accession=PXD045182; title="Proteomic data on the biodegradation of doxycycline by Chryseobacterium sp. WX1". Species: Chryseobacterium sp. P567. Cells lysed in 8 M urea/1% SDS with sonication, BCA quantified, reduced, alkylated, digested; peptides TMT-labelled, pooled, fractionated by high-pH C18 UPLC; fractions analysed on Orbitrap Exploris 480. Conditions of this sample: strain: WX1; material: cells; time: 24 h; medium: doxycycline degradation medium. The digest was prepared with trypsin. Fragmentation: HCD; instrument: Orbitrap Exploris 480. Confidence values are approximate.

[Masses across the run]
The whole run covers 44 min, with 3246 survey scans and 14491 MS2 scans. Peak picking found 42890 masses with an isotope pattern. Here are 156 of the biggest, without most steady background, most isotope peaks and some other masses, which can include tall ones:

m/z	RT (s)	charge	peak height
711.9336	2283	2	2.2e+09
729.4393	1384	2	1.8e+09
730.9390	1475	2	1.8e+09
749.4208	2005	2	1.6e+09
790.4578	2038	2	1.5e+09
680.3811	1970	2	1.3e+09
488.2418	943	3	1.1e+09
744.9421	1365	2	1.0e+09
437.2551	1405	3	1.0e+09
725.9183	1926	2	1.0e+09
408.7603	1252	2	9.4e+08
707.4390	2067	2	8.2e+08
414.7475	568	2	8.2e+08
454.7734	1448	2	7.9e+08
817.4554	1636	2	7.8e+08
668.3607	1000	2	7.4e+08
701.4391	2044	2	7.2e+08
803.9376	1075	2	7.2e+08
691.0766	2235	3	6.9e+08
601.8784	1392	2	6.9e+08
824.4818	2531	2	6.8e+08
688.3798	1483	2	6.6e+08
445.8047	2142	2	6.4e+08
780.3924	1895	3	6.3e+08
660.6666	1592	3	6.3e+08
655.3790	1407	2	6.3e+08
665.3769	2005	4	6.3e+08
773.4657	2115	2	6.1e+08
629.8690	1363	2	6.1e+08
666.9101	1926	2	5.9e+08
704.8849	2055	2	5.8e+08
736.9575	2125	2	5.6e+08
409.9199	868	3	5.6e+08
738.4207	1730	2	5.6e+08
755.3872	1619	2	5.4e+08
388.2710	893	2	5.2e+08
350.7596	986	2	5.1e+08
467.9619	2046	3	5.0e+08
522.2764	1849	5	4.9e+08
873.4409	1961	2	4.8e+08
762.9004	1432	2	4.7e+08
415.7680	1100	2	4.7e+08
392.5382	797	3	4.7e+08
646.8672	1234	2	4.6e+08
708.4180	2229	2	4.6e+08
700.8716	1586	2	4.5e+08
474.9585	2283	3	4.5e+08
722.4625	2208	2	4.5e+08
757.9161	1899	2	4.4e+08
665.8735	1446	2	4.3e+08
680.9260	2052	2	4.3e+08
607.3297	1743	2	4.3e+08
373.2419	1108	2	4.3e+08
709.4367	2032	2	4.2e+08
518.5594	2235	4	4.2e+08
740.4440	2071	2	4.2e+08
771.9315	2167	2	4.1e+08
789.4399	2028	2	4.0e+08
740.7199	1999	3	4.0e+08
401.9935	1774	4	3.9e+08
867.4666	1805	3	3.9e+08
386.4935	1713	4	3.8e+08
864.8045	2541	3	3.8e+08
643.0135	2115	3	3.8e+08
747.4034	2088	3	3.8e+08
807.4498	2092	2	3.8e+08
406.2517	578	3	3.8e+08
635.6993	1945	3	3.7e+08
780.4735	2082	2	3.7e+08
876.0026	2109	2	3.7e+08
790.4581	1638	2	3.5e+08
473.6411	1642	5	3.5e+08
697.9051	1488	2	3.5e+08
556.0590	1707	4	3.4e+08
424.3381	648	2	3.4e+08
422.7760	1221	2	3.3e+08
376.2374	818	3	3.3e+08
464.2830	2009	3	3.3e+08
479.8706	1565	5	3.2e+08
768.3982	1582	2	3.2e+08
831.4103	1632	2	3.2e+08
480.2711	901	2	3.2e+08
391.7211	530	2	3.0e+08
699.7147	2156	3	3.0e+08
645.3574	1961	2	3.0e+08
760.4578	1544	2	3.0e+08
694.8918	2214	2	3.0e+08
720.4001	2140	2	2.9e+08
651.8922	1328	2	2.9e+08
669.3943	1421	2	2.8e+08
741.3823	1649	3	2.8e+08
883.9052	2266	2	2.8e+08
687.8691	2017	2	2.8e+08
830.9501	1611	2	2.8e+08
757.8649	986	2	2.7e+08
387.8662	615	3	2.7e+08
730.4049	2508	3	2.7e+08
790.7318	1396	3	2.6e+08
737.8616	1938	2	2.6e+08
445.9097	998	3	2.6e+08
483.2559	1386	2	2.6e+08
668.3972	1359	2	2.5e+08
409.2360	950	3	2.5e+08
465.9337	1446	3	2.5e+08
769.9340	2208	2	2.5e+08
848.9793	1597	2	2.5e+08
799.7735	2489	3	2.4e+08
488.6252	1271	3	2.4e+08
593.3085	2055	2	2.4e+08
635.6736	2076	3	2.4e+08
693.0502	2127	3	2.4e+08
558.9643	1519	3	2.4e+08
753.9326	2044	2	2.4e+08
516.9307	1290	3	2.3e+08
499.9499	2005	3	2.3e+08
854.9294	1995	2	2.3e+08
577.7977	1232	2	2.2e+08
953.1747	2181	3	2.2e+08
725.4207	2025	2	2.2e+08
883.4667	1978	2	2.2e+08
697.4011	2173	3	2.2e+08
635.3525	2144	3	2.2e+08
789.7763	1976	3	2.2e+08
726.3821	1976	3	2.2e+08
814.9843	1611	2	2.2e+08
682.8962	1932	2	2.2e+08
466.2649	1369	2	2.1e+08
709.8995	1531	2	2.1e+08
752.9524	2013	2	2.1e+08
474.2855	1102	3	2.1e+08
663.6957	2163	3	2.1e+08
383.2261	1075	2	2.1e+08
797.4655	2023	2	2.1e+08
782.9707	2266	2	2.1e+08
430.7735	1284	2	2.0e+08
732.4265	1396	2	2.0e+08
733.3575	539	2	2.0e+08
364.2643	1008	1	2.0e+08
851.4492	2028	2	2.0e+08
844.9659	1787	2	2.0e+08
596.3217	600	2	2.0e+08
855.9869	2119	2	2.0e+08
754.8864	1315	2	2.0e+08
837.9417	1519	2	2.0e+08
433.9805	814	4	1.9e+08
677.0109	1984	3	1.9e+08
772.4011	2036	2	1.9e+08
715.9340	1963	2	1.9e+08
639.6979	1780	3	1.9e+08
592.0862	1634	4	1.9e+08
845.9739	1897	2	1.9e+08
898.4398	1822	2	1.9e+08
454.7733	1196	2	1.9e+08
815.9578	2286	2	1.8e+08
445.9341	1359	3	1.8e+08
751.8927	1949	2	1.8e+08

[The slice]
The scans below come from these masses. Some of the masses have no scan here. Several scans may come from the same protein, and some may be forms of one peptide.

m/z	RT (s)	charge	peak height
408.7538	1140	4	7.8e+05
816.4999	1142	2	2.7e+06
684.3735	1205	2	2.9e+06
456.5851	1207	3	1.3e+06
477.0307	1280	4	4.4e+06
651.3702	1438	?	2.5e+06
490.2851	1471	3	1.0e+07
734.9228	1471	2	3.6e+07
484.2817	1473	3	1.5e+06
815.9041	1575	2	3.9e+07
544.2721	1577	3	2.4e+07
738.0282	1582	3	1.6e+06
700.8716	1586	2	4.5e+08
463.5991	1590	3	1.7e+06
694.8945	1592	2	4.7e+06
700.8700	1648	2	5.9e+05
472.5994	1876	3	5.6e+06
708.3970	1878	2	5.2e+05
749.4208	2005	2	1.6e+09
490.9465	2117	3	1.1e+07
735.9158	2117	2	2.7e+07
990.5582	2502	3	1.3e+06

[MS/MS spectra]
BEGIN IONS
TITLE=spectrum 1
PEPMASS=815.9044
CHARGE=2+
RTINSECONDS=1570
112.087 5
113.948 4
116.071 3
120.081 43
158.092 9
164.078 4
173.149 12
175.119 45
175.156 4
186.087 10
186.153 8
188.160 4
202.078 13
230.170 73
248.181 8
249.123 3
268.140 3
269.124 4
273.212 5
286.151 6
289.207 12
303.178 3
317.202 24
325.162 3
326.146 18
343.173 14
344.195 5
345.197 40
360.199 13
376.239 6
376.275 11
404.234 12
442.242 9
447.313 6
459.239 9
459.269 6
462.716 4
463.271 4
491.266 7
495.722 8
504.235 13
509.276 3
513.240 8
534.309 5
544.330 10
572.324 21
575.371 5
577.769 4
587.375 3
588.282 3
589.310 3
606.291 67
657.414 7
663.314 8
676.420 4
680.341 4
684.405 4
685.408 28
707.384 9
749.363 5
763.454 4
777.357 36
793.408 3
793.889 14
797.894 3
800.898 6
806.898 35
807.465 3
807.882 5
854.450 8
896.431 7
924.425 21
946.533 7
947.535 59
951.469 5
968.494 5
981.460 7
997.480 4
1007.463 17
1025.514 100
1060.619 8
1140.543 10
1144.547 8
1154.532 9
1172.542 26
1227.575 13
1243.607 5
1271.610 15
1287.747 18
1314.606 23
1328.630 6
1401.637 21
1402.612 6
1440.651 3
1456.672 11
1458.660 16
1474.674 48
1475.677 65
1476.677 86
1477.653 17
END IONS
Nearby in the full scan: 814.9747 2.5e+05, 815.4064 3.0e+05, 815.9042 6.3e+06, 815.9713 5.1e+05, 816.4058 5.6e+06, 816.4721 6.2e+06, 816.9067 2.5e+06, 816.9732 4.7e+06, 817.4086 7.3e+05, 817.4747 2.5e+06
Top hit: (+229.16)-SSSDGNFTFVGQR [0.99]
From: T9SS type A sorting domain-containing protein (EU348_13510, A0A411DP44, Chryseobacterium indologenes)
Assignments: imm R-NH3 at 112.087 | imm F at 120.081 | y1-NH3 at 158.092 | y1 at 175.119 | int. GQ at 186.087 | cleaved tag at 230.170 | int. FT at 249.123 | y2-NH3 at 286.151 | a1 at 289.207 | y2 at 303.178 | b1 at 317.202 | y3-NH3 at 343.173 | y3 at 360.199 | a2 at 376.239 | b2 at 404.234 | y4-NH3 at 442.242 | y4 at 459.269 | a3 at 463.271 | b3 at 491.266 | b4-H2O at 588.282 | y5-NH3 at 589.310 | b4 at 606.291 | b5 at 663.314 | y6 at 707.384 | a6 at 749.363 | b6 at 777.357 | precursor-H2O²⁺ at 806.898 | y7 at 854.450 | a7 at 896.431 | b7 at 924.425 | y8-NH3 at 951.469 | y8 at 968.494 | b8-H2O at 1007.463 | y9 at 1025.514 | y10 at 1140.543 | a9 at 1144.547 | b9-H2O at 1154.532 | b9 at 1172.542 | y11 at 1227.575 | a10 at 1243.607 | b10 at 1271.610 | y12 at 1314.606 | b11 at 1328.630

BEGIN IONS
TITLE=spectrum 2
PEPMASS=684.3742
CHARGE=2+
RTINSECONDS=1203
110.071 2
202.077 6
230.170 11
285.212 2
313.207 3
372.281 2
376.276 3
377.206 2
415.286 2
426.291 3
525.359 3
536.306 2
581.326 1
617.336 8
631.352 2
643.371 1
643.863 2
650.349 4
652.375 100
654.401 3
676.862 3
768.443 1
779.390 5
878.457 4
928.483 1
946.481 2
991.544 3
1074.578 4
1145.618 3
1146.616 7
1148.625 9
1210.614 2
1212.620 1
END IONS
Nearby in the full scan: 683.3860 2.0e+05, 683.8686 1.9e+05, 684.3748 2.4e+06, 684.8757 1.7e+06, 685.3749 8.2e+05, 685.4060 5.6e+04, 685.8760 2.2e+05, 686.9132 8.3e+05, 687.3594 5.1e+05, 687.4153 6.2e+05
Top hit: (+229.16)-M(+15.99)LVENC(+57.02)K(+229.16) [0.90]
From: Glycerol-3-phosphate dehydrogenase (EU348_14760, A0A411DU34, Chryseobacterium indologenes)
Assignments: cleaved tag at 230.170 | y1 at 376.276 | b1 at 377.206 | b2-CH4SO at 426.291 | b3-CH4SO at 525.359 | y2 at 536.306 | y3 at 650.349 | precursor-CH4SO²⁺ at 652.375 | b4-CH4SO at 654.401 | b5-CH4SO at 768.443 | y4 at 779.390 | y5 at 878.457 | y6 at 991.544

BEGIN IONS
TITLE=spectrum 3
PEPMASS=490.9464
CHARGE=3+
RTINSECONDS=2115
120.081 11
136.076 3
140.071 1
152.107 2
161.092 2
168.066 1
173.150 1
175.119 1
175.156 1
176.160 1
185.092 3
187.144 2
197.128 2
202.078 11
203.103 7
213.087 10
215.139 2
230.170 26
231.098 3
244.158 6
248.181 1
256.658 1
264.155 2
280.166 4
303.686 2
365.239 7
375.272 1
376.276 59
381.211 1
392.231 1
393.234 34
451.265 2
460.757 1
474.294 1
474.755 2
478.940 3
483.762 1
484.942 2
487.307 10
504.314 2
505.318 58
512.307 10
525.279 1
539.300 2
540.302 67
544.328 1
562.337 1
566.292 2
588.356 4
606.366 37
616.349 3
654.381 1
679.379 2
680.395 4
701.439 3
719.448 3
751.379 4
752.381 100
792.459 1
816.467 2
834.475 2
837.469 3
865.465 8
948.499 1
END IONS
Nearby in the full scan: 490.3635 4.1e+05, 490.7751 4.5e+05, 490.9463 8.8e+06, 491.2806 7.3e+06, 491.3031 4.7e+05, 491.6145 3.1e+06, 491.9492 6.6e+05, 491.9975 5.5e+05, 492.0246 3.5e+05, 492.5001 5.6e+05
Top hit: (+229.16)-YFPDLTEK(+229.16) [0.99]
From: Ribosomal RNA small subunit methyltransferase G (rsmG, A0A411DT92, Chryseobacterium indologenes)
Assignments: imm F at 120.081 | imm Y at 136.076 | int. PD-CO at 185.092 | int. LT-CO at 187.144 | int. LT-H2O at 197.128 | int. TE-CO at 203.103 | int. PD at 213.087 | int. LT at 215.139 | cleaved tag at 230.170 | int. TE at 231.098 | y2-H2O²⁺ at 244.158 | y3²⁺ at 303.686 | a1 at 365.239 | y1 at 376.276 | b1 at 393.234 | precursor-H2O³⁺ at 484.942 | y2-H2O at 487.307 | y2 at 505.318 | a2 at 512.307 | b2 at 540.302 | y3-H2O at 588.356 | y3 at 606.366 | y4-H2O at 701.439 | y4 at 719.448 | b4 at 752.381 | y5-H2O at 816.467 | y5 at 834.475 | a5 at 837.469 | b5 at 865.465 | b6-H2O at 948.499

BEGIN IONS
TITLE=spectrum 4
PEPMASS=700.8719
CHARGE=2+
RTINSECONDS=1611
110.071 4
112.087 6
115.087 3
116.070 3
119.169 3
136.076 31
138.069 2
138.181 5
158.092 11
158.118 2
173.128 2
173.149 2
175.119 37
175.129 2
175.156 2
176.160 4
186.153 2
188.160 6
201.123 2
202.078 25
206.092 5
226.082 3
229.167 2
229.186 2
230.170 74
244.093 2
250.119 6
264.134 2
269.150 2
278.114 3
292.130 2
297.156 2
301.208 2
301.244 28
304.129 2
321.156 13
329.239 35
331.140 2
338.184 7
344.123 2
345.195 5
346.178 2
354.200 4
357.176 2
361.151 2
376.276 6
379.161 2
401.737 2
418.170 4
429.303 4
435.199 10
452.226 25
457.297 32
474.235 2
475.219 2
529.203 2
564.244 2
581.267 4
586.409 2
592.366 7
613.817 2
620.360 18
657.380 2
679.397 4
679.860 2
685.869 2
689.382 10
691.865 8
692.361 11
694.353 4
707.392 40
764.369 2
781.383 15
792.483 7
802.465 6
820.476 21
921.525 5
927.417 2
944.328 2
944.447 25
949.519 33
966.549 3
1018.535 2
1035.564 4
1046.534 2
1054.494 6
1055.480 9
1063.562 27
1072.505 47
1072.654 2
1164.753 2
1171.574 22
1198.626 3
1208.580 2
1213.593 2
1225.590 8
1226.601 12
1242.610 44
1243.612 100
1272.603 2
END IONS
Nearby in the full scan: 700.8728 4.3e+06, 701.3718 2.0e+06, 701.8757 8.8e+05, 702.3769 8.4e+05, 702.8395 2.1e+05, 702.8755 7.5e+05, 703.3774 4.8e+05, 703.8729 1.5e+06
Top hit: (+229.16)-VQYSIENYR [0.99]
From: DNA-directed RNA polymerase subunit alpha (rpoA, A0A411DNM4, Chryseobacterium indologenes)
Assignments: imm R-NH3 at 112.087 | imm Y at 136.076 | y1-NH3 at 158.092 | int. SI-CO at 173.128 | y1 at 175.119 | int. SI at 201.123 | int. EN-H2O at 226.082 | cleaved tag at 230.170 | int. EN at 244.093 | int. NY-CO at 250.119 | int. QY-CO at 264.134 | int. NY at 278.114 | int. QY at 292.130 | a1 at 301.244 | y2-NH3 at 321.156 | b1 at 329.239 | y2 at 338.184 | int. IEN at 357.176 | int. QYS-H2O at 361.151 | int. QYS at 379.161 | a2 at 429.303 | y3-NH3 at 435.199 | y3 at 452.226 | b2 at 457.297 | y4-NH3 at 564.244 | y4 at 581.267 | a3 at 592.366 | b3 at 620.360 | a4 at 679.397 | b4-H2O at 689.382 | precursor-H2O²⁺ at 691.865 | precursor-NH3²⁺ at 692.361 | y5 at 694.353 | b4 at 707.392 | y6 at 781.383 | a5 at 792.483 | b5-H2O at 802.465 | b5 at 820.476 | a6 at 921.525 | y7-NH3 at 927.417 | y7 at 944.447 | b6 at 949.519 | a7 at 1035.564 | b7-NH3 at 1046.534 | y8-H2O at 1054.494 | y8-NH3 at 1055.480 | b7 at 1063.562 | y8 at 1072.505

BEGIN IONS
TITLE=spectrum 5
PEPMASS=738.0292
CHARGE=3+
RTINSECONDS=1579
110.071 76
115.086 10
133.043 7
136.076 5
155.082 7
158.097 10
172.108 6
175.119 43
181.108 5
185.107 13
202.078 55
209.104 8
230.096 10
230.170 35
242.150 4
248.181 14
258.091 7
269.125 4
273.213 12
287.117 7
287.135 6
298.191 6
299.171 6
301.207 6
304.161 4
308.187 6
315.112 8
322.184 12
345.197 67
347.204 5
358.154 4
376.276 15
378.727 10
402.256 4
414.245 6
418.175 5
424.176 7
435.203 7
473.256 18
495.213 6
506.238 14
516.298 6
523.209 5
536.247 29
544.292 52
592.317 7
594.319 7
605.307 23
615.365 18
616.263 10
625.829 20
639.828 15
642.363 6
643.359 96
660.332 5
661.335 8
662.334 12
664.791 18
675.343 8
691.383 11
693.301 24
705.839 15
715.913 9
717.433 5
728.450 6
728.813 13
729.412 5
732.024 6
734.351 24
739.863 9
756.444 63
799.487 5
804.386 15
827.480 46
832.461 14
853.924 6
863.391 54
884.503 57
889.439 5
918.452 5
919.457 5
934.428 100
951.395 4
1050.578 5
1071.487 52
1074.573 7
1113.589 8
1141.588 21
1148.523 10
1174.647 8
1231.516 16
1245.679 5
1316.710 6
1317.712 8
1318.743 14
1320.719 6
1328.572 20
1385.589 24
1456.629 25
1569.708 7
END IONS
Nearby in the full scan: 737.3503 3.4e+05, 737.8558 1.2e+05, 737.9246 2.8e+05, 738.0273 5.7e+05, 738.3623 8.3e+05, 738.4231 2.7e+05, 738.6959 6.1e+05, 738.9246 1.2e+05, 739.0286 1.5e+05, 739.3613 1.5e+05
Top hit: (+229.16)-N(+0.98)QAVIAGPC(+57.02)HAEEVAMER [0.99]
From: Glycerol-3-phosphate dehydrogenase (EU348_14760, A0A411DU34, Chryseobacterium indologenes)
Assignments: imm H at 110.071 | imm C(cam) at 133.043 | int. GP at 155.082 | y1 at 175.119 | int. HA-CO at 181.108 | int. HA at 209.104 | int. PC(+57.02)-CO at 230.096 | cleaved tag at 230.170 | int. IAG at 242.150 | int. PC(+57.02) at 258.091 | y2-NH3 at 287.135 | int. QAV at 299.171 | y2 at 304.161 | int. GPC(+57.02) at 315.112 | b1 at 345.197 | y3-NH3 at 418.175 | y3 at 435.203 | b2 at 473.256 | y4 at 506.238 | a3 at 516.298 | y9²⁺ at 536.247 | b3 at 544.292 | y5 at 605.307 | a4 at 615.365 | y10²⁺ at 616.263 | b10²⁺ at 639.828 | b4 at 643.359 | y11²⁺ at 664.791 | b11²⁺ at 675.343 | y12²⁺ at 693.301 | a5 at 728.450 | y13²⁺ at 728.813 | precursor-H2O³⁺ at 732.024 | y6 at 734.351 | b12²⁺ at 739.863 | b5 at 756.444 | a6 at 799.487 | b13²⁺ at 804.386 | b6 at 827.480 | b14²⁺ at 853.924 | y7 at 863.391 | b7 at 884.503 | b15²⁺ at 889.439 | y8 at 934.428 | y9 at 1071.487 | a9 at 1113.589 | b9 at 1141.588 | y10 at 1231.516 | y11 at 1328.572 | y12 at 1385.589 | y13 at 1456.629 | y14 at 1569.708

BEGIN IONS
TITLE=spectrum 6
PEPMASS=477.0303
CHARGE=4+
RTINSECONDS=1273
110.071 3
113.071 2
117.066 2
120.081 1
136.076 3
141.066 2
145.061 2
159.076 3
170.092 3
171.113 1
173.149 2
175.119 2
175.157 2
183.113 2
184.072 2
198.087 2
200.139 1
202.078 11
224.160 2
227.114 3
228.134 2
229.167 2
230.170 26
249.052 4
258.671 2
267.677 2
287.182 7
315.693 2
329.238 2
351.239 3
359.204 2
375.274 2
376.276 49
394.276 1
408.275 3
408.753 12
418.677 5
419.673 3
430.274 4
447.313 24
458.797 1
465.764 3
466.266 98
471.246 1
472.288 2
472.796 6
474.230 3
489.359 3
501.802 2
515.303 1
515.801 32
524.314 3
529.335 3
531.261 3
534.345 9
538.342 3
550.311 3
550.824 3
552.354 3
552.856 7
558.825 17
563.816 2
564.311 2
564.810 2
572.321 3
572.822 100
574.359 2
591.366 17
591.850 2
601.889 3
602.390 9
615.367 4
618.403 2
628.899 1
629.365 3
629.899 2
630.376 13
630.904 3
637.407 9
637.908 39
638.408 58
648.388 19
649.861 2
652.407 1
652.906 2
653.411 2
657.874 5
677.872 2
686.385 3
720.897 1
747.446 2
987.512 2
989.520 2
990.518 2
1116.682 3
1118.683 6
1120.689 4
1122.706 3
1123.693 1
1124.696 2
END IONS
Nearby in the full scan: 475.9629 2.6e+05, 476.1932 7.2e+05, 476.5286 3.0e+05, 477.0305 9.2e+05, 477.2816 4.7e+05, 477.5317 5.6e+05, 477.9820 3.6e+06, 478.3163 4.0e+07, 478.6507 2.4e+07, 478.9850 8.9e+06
Top hit: (+229.16)-NK(+229.16)DDVNLGGSAK(+229.16) [0.99]
From: Metal-dependent hydrolase (EU348_11410, A0A411DN14, Chryseobacterium indologenes)
Assignments: int. GS-CO at 117.066 | int. SA-H2O at 141.066 | int. GS at 145.061 | int. SA at 159.076 | int. LG at 171.113 | int. NL-CO at 200.139 | y2²⁺ at 224.160 | int. NL at 228.134 | cleaved tag at 230.170 | y3-H2O²⁺ at 258.671 | y3²⁺ at 267.677 | y4-H2O²⁺ at 287.182 | y5-H2O²⁺ at 315.693 | b2²⁺ at 351.239 | y1 at 376.276 | b3²⁺ at 408.753 | y2 at 447.313 | b4²⁺ at 466.266 | b5²⁺ at 515.801 | y3 at 534.345 | b6-H2O²⁺ at 563.816 | b6-NH3²⁺ at 564.311 | b6-NH3²⁺ iso1 at 564.810 | b6²⁺ at 572.822 | y4 at 591.366 | b7²⁺ at 629.365 | y5-H2O at 630.376 | y5 at 648.388 | b8²⁺ at 657.874 | b9-NH3²⁺ at 677.872 | b9²⁺ at 686.385 | b10-H2O²⁺ at 720.897

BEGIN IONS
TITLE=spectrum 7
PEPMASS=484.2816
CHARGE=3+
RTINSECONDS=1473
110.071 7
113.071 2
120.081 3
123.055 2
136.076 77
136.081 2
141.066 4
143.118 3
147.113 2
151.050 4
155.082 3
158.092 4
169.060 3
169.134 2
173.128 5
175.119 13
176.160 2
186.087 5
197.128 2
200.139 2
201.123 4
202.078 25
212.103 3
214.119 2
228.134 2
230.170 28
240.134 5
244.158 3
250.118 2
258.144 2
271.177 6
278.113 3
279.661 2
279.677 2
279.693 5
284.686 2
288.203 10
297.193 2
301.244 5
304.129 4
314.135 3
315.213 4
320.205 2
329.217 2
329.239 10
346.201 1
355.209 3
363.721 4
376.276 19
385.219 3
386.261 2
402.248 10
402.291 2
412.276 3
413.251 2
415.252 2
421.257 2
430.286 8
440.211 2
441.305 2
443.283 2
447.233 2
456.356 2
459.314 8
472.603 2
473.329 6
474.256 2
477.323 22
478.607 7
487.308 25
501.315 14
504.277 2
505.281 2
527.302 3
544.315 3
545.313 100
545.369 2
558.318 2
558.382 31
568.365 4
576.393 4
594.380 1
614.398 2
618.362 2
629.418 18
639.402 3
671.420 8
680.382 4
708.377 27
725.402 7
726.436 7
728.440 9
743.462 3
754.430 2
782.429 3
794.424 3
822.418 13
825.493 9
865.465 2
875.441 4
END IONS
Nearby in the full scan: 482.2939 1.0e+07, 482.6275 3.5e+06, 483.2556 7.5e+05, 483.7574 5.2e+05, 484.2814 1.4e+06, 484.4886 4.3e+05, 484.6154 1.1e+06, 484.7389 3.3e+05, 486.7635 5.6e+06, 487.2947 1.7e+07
Top hit: no confident match

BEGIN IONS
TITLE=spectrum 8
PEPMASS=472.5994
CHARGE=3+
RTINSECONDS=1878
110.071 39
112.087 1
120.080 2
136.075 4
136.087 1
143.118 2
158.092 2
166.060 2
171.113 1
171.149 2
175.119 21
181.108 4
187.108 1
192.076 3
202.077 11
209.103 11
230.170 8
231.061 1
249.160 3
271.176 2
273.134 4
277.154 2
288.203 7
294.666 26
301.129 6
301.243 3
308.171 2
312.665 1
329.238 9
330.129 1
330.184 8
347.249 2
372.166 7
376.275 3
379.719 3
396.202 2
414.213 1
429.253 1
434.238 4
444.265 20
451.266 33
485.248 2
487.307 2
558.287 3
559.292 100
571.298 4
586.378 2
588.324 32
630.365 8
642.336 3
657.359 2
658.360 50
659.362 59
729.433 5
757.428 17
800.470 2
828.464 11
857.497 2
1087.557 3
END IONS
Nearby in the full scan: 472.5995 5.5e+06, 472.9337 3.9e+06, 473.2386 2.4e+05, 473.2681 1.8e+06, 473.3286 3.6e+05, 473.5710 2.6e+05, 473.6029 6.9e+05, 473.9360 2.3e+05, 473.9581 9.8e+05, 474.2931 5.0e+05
Top hit: (+229.16)-VN(+0.98)DVVAHYLR [0.99]
From: Glycerol-3-phosphate dehydrogenase (EU348_14760, A0A411DU34, Chryseobacterium indologenes)
Assignments: imm H at 110.071 | imm R-NH3 at 112.087 | imm Y at 136.075 | int. VA-CO at 143.118 | y1-NH3 at 158.092 | int. VA at 171.113 | y1 at 175.119 | int. AH-CO at 181.108 | int. AH at 209.103 | cleaved tag at 230.170 | int. N(+0.98)D at 231.061 | int. YL-CO at 249.160 | y2-NH3 at 271.176 | int. HY-CO at 273.134 | int. YL at 277.154 | y2 at 288.203 | y4²⁺ at 294.666 | int. HY at 301.129 | a1 at 301.243 | int. VAH at 308.171 | b1 at 329.238 | int. N(+0.98)DV at 330.129 | y5²⁺ at 330.184 | int. AHY at 372.166 | y6²⁺ at 379.719 | int. HYL at 414.213 | y7²⁺ at 429.253 | y3-NH3 at 434.238 | b2 at 444.265 | y3 at 451.266 | int. AHYL at 485.248 | b3 at 559.292 | y4-NH3 at 571.298 | y4 at 588.324 | a4 at 630.365 | y5-NH3 at 642.336 | b4 at 658.360 | y5 at 659.362 | a5 at 729.433 | b5 at 757.428 | a6 at 800.470 | b6 at 828.464 | y7 at 857.497 | y9 at 1087.557

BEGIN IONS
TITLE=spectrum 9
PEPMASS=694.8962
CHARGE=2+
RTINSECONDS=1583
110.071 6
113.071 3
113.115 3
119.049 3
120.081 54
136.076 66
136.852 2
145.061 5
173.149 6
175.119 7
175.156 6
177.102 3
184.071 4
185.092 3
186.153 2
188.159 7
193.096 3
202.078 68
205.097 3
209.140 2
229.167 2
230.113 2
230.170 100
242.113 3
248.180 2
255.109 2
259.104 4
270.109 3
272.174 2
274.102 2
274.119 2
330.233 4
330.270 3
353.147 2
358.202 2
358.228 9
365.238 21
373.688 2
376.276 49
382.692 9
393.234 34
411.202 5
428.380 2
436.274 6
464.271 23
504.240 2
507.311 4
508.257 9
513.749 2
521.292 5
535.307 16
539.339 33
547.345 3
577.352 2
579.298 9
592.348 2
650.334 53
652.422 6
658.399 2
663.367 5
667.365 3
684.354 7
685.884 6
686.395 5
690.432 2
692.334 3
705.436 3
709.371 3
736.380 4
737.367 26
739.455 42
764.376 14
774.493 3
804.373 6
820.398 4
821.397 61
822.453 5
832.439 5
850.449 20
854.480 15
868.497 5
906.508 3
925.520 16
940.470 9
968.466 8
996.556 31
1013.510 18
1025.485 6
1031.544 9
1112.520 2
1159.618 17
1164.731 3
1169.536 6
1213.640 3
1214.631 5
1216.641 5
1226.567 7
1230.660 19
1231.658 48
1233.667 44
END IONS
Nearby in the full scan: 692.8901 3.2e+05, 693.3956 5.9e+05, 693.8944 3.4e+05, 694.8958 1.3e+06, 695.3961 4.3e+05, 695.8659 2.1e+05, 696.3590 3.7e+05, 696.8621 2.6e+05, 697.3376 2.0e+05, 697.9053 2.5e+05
Top hit: (+229.16)-YAADSIYK(+229.16) [0.99]
From: Glycerol-3-phosphate dehydrogenase (EU348_14760, A0A411DU34, Chryseobacterium indologenes)
Assignments: imm Y at 136.076 | cleaved tag at 230.170 | int. ADS at 274.102 | a1 at 365.238 | y1 at 376.276 | b1 at 393.234 | a2 at 436.274 | b2 at 464.271 | a3 at 507.311 | b3 at 535.307 | y2 at 539.339 | b4 at 650.334 | y3 at 652.422 | precursor-H2O²⁺ at 685.884 | a5 at 709.371 | b5 at 737.367 | y4 at 739.455 | a6 at 822.453 | b6-H2O at 832.439 | b6 at 850.449 | y5 at 854.480 | y6 at 925.520 | y7 at 996.556 | b7 at 1013.510

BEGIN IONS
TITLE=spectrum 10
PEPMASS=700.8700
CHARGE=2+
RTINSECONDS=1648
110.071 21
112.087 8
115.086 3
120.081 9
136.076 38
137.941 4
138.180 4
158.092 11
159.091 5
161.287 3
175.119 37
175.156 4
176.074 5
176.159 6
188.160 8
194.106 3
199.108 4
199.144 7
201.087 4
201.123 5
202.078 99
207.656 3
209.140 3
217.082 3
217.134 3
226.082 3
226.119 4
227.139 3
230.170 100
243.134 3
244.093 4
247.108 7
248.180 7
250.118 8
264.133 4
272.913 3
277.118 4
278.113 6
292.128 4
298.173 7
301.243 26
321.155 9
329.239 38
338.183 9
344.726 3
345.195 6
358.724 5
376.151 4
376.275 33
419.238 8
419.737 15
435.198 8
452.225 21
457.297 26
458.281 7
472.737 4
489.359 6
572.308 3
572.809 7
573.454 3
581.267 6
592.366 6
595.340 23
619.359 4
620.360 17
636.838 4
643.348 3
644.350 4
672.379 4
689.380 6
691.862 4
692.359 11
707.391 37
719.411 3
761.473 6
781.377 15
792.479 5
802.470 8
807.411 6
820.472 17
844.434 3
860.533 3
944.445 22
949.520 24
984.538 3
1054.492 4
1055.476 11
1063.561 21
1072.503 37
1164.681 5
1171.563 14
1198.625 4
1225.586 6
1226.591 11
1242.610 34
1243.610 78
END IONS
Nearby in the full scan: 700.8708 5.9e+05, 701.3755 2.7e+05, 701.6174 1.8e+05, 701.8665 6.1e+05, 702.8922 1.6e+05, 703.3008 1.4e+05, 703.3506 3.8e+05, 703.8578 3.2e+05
The same precursor as scan 4. Recurring here: scan 4's b7, y1, y2, y3, y4, y6, y7 and y8.
Top hit: (+229.16)-VQYSIENYR [0.99]
From: DNA-directed RNA polymerase subunit alpha (rpoA, A0A411DNM4, Chryseobacterium indologenes)
Assignments: imm R-NH3 at 112.087 | imm Y at 136.076 | y1-NH3 at 158.092 | y1 at 175.119 | cleaved tag at 230.170 | a1 at 301.243 | y2-NH3 at 321.155 | b1 at 329.239 | y2 at 338.183 | y3-NH3 at 435.198 | y3 at 452.225 | b2 at 457.297 | y4 at 581.267 | a3 at 592.366 | b3 at 620.360 | b4-H2O at 689.380 | precursor-H2O²⁺ at 691.862 | precursor-NH3²⁺ at 692.359 | b4 at 707.391 | y6 at 781.377 | a5 at 792.479 | b5-H2O at 802.470 | b5 at 820.472 | y7 at 944.445 | b6 at 949.520 | y8-H2O at 1054.492 | y8-NH3 at 1055.476 | b7 at 1063.561 | y8 at 1072.503

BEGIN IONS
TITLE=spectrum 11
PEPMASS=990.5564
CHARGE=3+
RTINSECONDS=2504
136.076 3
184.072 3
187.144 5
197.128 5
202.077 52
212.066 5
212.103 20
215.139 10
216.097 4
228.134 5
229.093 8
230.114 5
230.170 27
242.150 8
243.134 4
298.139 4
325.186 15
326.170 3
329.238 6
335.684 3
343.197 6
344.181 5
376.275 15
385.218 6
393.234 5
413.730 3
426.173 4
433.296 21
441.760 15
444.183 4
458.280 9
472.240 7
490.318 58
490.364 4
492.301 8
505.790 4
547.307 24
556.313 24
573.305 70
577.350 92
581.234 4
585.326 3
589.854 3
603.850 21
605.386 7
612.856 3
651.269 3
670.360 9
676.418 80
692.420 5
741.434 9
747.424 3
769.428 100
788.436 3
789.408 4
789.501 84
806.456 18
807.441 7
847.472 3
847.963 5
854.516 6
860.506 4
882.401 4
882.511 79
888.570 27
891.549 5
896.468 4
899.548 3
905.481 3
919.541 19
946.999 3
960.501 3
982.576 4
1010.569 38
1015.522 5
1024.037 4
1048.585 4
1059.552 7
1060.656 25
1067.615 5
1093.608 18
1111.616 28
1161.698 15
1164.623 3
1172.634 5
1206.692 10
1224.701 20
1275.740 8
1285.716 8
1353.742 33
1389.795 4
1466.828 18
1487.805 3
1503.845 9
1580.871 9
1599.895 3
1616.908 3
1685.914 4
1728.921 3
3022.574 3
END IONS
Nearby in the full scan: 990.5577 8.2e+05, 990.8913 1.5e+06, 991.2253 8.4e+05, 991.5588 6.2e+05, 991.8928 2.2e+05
Top hit: (+229.16)-VEDPVIQTIEINNNTATVIVSGGK(+229.16) [0.99]
From: Gliding motility-associated C-terminal domain-containing protein (EU348_01685, A0A411DHS2, Chryseobacterium indologenes)
Assignments: int. TI-CO at 187.144 | int. PV at 197.128 | int. QT-H2O at 212.103 | int. TI at 215.139 | int. NT at 216.097 | int. IN at 228.134 | int. NN at 229.093 | int. QT at 230.114 | cleaved tag at 230.170 | int. IQ at 242.150 | int. IE at 243.134 | int. IQT-H2O at 325.186 | int. TIE-H2O at 326.170 | b1 at 329.238 | int. IQT at 343.197 | int. TIE at 344.181 | y1 at 376.275 | y2 at 433.296 | int. NNNT at 444.183 | b2 at 458.280 | int. QTIE at 472.240 | y3 at 490.318 | b3 at 573.305 | y4 at 577.350 | b4 at 670.360 | y5 at 676.418 | a5 at 741.434 | b5 at 769.428 | y6 at 789.501 | a6 at 854.516 | b6 at 882.511 | y7 at 888.570 | a7 at 982.576 | b7 at 1010.569 | y9 at 1060.656 | b8-H2O at 1093.608 | b8 at 1111.616 | y10 at 1161.698 | b9-H2O at 1206.692 | b9 at 1224.701 | y11 at 1275.740 | b10 at 1353.742 | y12 at 1389.795 | b11 at 1466.828 | b12 at 1580.871 | y14-NH3 at 1599.895 | y14 at 1616.908 | y15-NH3 at 1728.921

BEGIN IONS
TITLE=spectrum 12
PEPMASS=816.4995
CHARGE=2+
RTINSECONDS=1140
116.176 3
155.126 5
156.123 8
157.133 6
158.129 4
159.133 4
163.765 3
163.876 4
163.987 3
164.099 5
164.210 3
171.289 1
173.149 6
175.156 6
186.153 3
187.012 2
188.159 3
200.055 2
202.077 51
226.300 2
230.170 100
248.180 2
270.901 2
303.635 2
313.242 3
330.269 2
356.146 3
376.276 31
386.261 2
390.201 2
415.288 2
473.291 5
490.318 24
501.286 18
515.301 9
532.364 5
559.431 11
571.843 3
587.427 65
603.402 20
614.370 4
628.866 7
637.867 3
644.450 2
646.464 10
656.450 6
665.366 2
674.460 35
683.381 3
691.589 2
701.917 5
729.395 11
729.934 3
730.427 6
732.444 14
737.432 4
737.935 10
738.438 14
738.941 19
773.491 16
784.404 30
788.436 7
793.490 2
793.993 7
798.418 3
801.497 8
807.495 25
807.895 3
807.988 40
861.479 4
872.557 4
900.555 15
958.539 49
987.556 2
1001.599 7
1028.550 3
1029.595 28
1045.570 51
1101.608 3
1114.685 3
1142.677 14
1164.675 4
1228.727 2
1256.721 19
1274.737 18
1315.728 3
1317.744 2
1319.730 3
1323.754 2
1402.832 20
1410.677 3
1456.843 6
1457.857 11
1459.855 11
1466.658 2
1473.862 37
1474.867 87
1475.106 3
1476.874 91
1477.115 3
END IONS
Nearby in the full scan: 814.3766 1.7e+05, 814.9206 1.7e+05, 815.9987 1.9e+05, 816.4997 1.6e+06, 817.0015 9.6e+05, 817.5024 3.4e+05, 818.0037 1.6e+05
Top hit: (+229.16)-K(+229.16)SPEEINK(+229.16) [0.95]
From: DUF885 domain-containing protein (EU348_18890, A0A411DRY4, Chryseobacterium indologenes)
Assignments: cleaved tag at 230.170 | int. PEE at 356.146 | y1 at 376.276 | y2-NH3 at 473.291 | y2 at 490.318 | b5²⁺ at 515.301 | a1 at 559.431 | b6²⁺ at 571.843 | b1 at 587.427 | y3 at 603.402 | b7²⁺ at 628.866 | a2 at 646.464 | b2-H2O at 656.450 | b2 at 674.460 | y4 at 732.444 | precursor-H2O²⁺ at 807.495 | precursor-NH3²⁺ at 807.988 | y5 at 861.479 | a4 at 872.557 | b4 at 900.555 | y6 at 958.539 | a5 at 1001.599 | y7-NH3 at 1028.550 | b5 at 1029.595 | y7 at 1045.570 | a6 at 1114.685 | b6 at 1142.677 | a7 at 1228.727 | b7 at 1256.721

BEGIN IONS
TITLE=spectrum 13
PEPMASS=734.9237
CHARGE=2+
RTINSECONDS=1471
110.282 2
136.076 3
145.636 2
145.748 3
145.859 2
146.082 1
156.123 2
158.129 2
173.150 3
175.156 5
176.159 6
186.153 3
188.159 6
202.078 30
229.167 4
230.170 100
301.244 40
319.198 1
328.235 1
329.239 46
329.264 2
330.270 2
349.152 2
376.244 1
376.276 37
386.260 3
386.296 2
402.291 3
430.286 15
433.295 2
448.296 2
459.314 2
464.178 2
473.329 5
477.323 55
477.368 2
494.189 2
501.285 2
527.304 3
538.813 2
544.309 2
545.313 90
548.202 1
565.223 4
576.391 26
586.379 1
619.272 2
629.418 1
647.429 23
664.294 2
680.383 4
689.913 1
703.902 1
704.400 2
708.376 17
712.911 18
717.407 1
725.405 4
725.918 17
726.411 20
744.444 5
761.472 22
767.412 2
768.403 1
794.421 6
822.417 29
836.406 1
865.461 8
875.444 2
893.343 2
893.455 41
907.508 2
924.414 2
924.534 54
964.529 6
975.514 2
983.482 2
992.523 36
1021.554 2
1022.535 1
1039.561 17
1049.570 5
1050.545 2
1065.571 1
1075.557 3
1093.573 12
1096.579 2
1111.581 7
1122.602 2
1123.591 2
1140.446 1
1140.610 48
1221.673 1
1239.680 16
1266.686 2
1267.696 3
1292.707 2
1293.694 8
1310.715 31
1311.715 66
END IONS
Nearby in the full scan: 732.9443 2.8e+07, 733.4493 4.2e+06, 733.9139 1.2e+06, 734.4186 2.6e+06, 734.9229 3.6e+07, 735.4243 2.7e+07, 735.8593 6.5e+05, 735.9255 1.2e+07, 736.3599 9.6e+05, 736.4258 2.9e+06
Top hit: (+229.16)-VTDYNAVTK(+229.16) [0.99]
From: Gliding motility-associated C-terminal domain-containing protein (EU348_01685, A0A411DHS2, Chryseobacterium indologenes)
Assignments: imm Y at 136.076 | cleaved tag at 230.170 | a1 at 301.244 | b1 at 329.239 | int. YNA at 349.152 | y1 at 376.276 | a2 at 402.291 | b2 at 430.286 | y2-H2O at 459.314 | int. DYNA at 464.178 | y2 at 477.323 | int. TDYN at 494.189 | b3-H2O at 527.304 | b3 at 545.313 | y3 at 576.391 | y4-H2O at 629.418 | y4 at 647.429 | a4 at 680.383 | b4 at 708.376 | precursor-H2O²⁺ at 725.918 | precursor-NH3²⁺ at 726.411 | y5-NH3 at 744.444 | y5 at 761.472 | a5 at 794.421 | b5 at 822.417 | a6 at 865.461 | b6-H2O at 875.444 | b6 at 893.455 | y6-NH3 at 907.508 | y6 at 924.534 | a7 at 964.529 | b7 at 992.523 | y7-H2O at 1021.554 | y7-NH3 at 1022.535 | y7 at 1039.561 | a8 at 1065.571 | b8-H2O at 1075.557 | b8 at 1093.573 | y8-H2O at 1122.602 | y8-NH3 at 1123.591 | y8 at 1140.610

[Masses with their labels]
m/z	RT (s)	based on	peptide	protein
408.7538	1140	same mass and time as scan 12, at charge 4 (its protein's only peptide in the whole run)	(+229.16)-K(+229.16)SPEEINK(+229.16)	DUF885 domain-containing protein (A0A411DRY4) (rests on one peptide)
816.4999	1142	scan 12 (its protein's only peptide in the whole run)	(+229.16)-K(+229.16)SPEEINK(+229.16)	DUF885 domain-containing protein (A0A411DRY4) (rests on one peptide)
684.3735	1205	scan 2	(+229.16)-M(+15.99)LVENC(+57.02)K(+229.16)	Glycerol-3-phosphate dehydrogenase (A0A411DU34)
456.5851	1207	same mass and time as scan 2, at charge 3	(+229.16)-M(+15.99)LVENC(+57.02)K(+229.16)	Glycerol-3-phosphate dehydrogenase (A0A411DU34)
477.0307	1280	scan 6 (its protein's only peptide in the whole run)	(+229.16)-NK(+229.16)DDVNLGGSAK(+229.16)	Metal-dependent hydrolase (A0A411DN14) (rests on one peptide)
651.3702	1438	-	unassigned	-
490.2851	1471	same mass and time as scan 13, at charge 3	(+229.16)-VTDYNAVTK(+229.16)	Gliding motility-associated C-terminal domain-containing protein (A0A411DHS2)
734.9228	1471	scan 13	(+229.16)-VTDYNAVTK(+229.16)	Gliding motility-associated C-terminal domain-containing protein (A0A411DHS2)
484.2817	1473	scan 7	unassigned	-
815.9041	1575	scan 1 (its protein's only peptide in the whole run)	(+229.16)-SSSDGNFTFVGQR	T9SS type A sorting domain-containing protein (A0A411DP44) (rests on one peptide)
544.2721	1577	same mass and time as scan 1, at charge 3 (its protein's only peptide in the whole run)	(+229.16)-SSSDGNFTFVGQR	T9SS type A sorting domain-containing protein (A0A411DP44) (rests on one peptide)
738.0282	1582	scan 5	(+229.16)-N(+0.98)QAVIAGPC(+57.02)HAEEVAMER	Glycerol-3-phosphate dehydrogenase (A0A411DU34)
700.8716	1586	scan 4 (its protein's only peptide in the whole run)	(+229.16)-VQYSIENYR	rpoA (rests on one peptide)
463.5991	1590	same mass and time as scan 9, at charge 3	(+229.16)-YAADSIYK(+229.16)	Glycerol-3-phosphate dehydrogenase (A0A411DU34)
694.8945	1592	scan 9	(+229.16)-YAADSIYK(+229.16)	Glycerol-3-phosphate dehydrogenase (A0A411DU34)
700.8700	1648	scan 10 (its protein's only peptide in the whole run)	(+229.16)-VQYSIENYR	rpoA (rests on one peptide)
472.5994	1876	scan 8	(+229.16)-VN(+0.98)DVVAHYLR	Glycerol-3-phosphate dehydrogenase (A0A411DU34)
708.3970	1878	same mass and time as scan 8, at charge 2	(+229.16)-VN(+0.98)DVVAHYLR	Glycerol-3-phosphate dehydrogenase (A0A411DU34)
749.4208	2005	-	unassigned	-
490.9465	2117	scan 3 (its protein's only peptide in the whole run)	(+229.16)-YFPDLTEK(+229.16)	rsmG (rests on one peptide)
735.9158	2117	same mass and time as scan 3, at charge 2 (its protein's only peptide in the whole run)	(+229.16)-YFPDLTEK(+229.16)	rsmG (rests on one peptide)
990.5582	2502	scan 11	(+229.16)-VEDPVIQTIEINNNTATVIVSGGK(+229.16)	Gliding motility-associated C-terminal domain-containing protein (A0A411DHS2)

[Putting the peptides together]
- Scans 2, 5, 8 and 9: 4 peptides of Glycerol-3-phosphate dehydrogenase (EU348_14760, A0A411DU34, Chryseobacterium indologenes). These scans cover residues 37-43, 130-139, 148-165 and 302-309 of its 346 residues.
- Scans 11 and 13: 2 peptides of Gliding motility-associated C-terminal domain-containing protein (EU348_01685, A0A411DHS2, Chryseobacterium indologenes). These scans cover residues 653-661 and 780-803 of its 943 residues.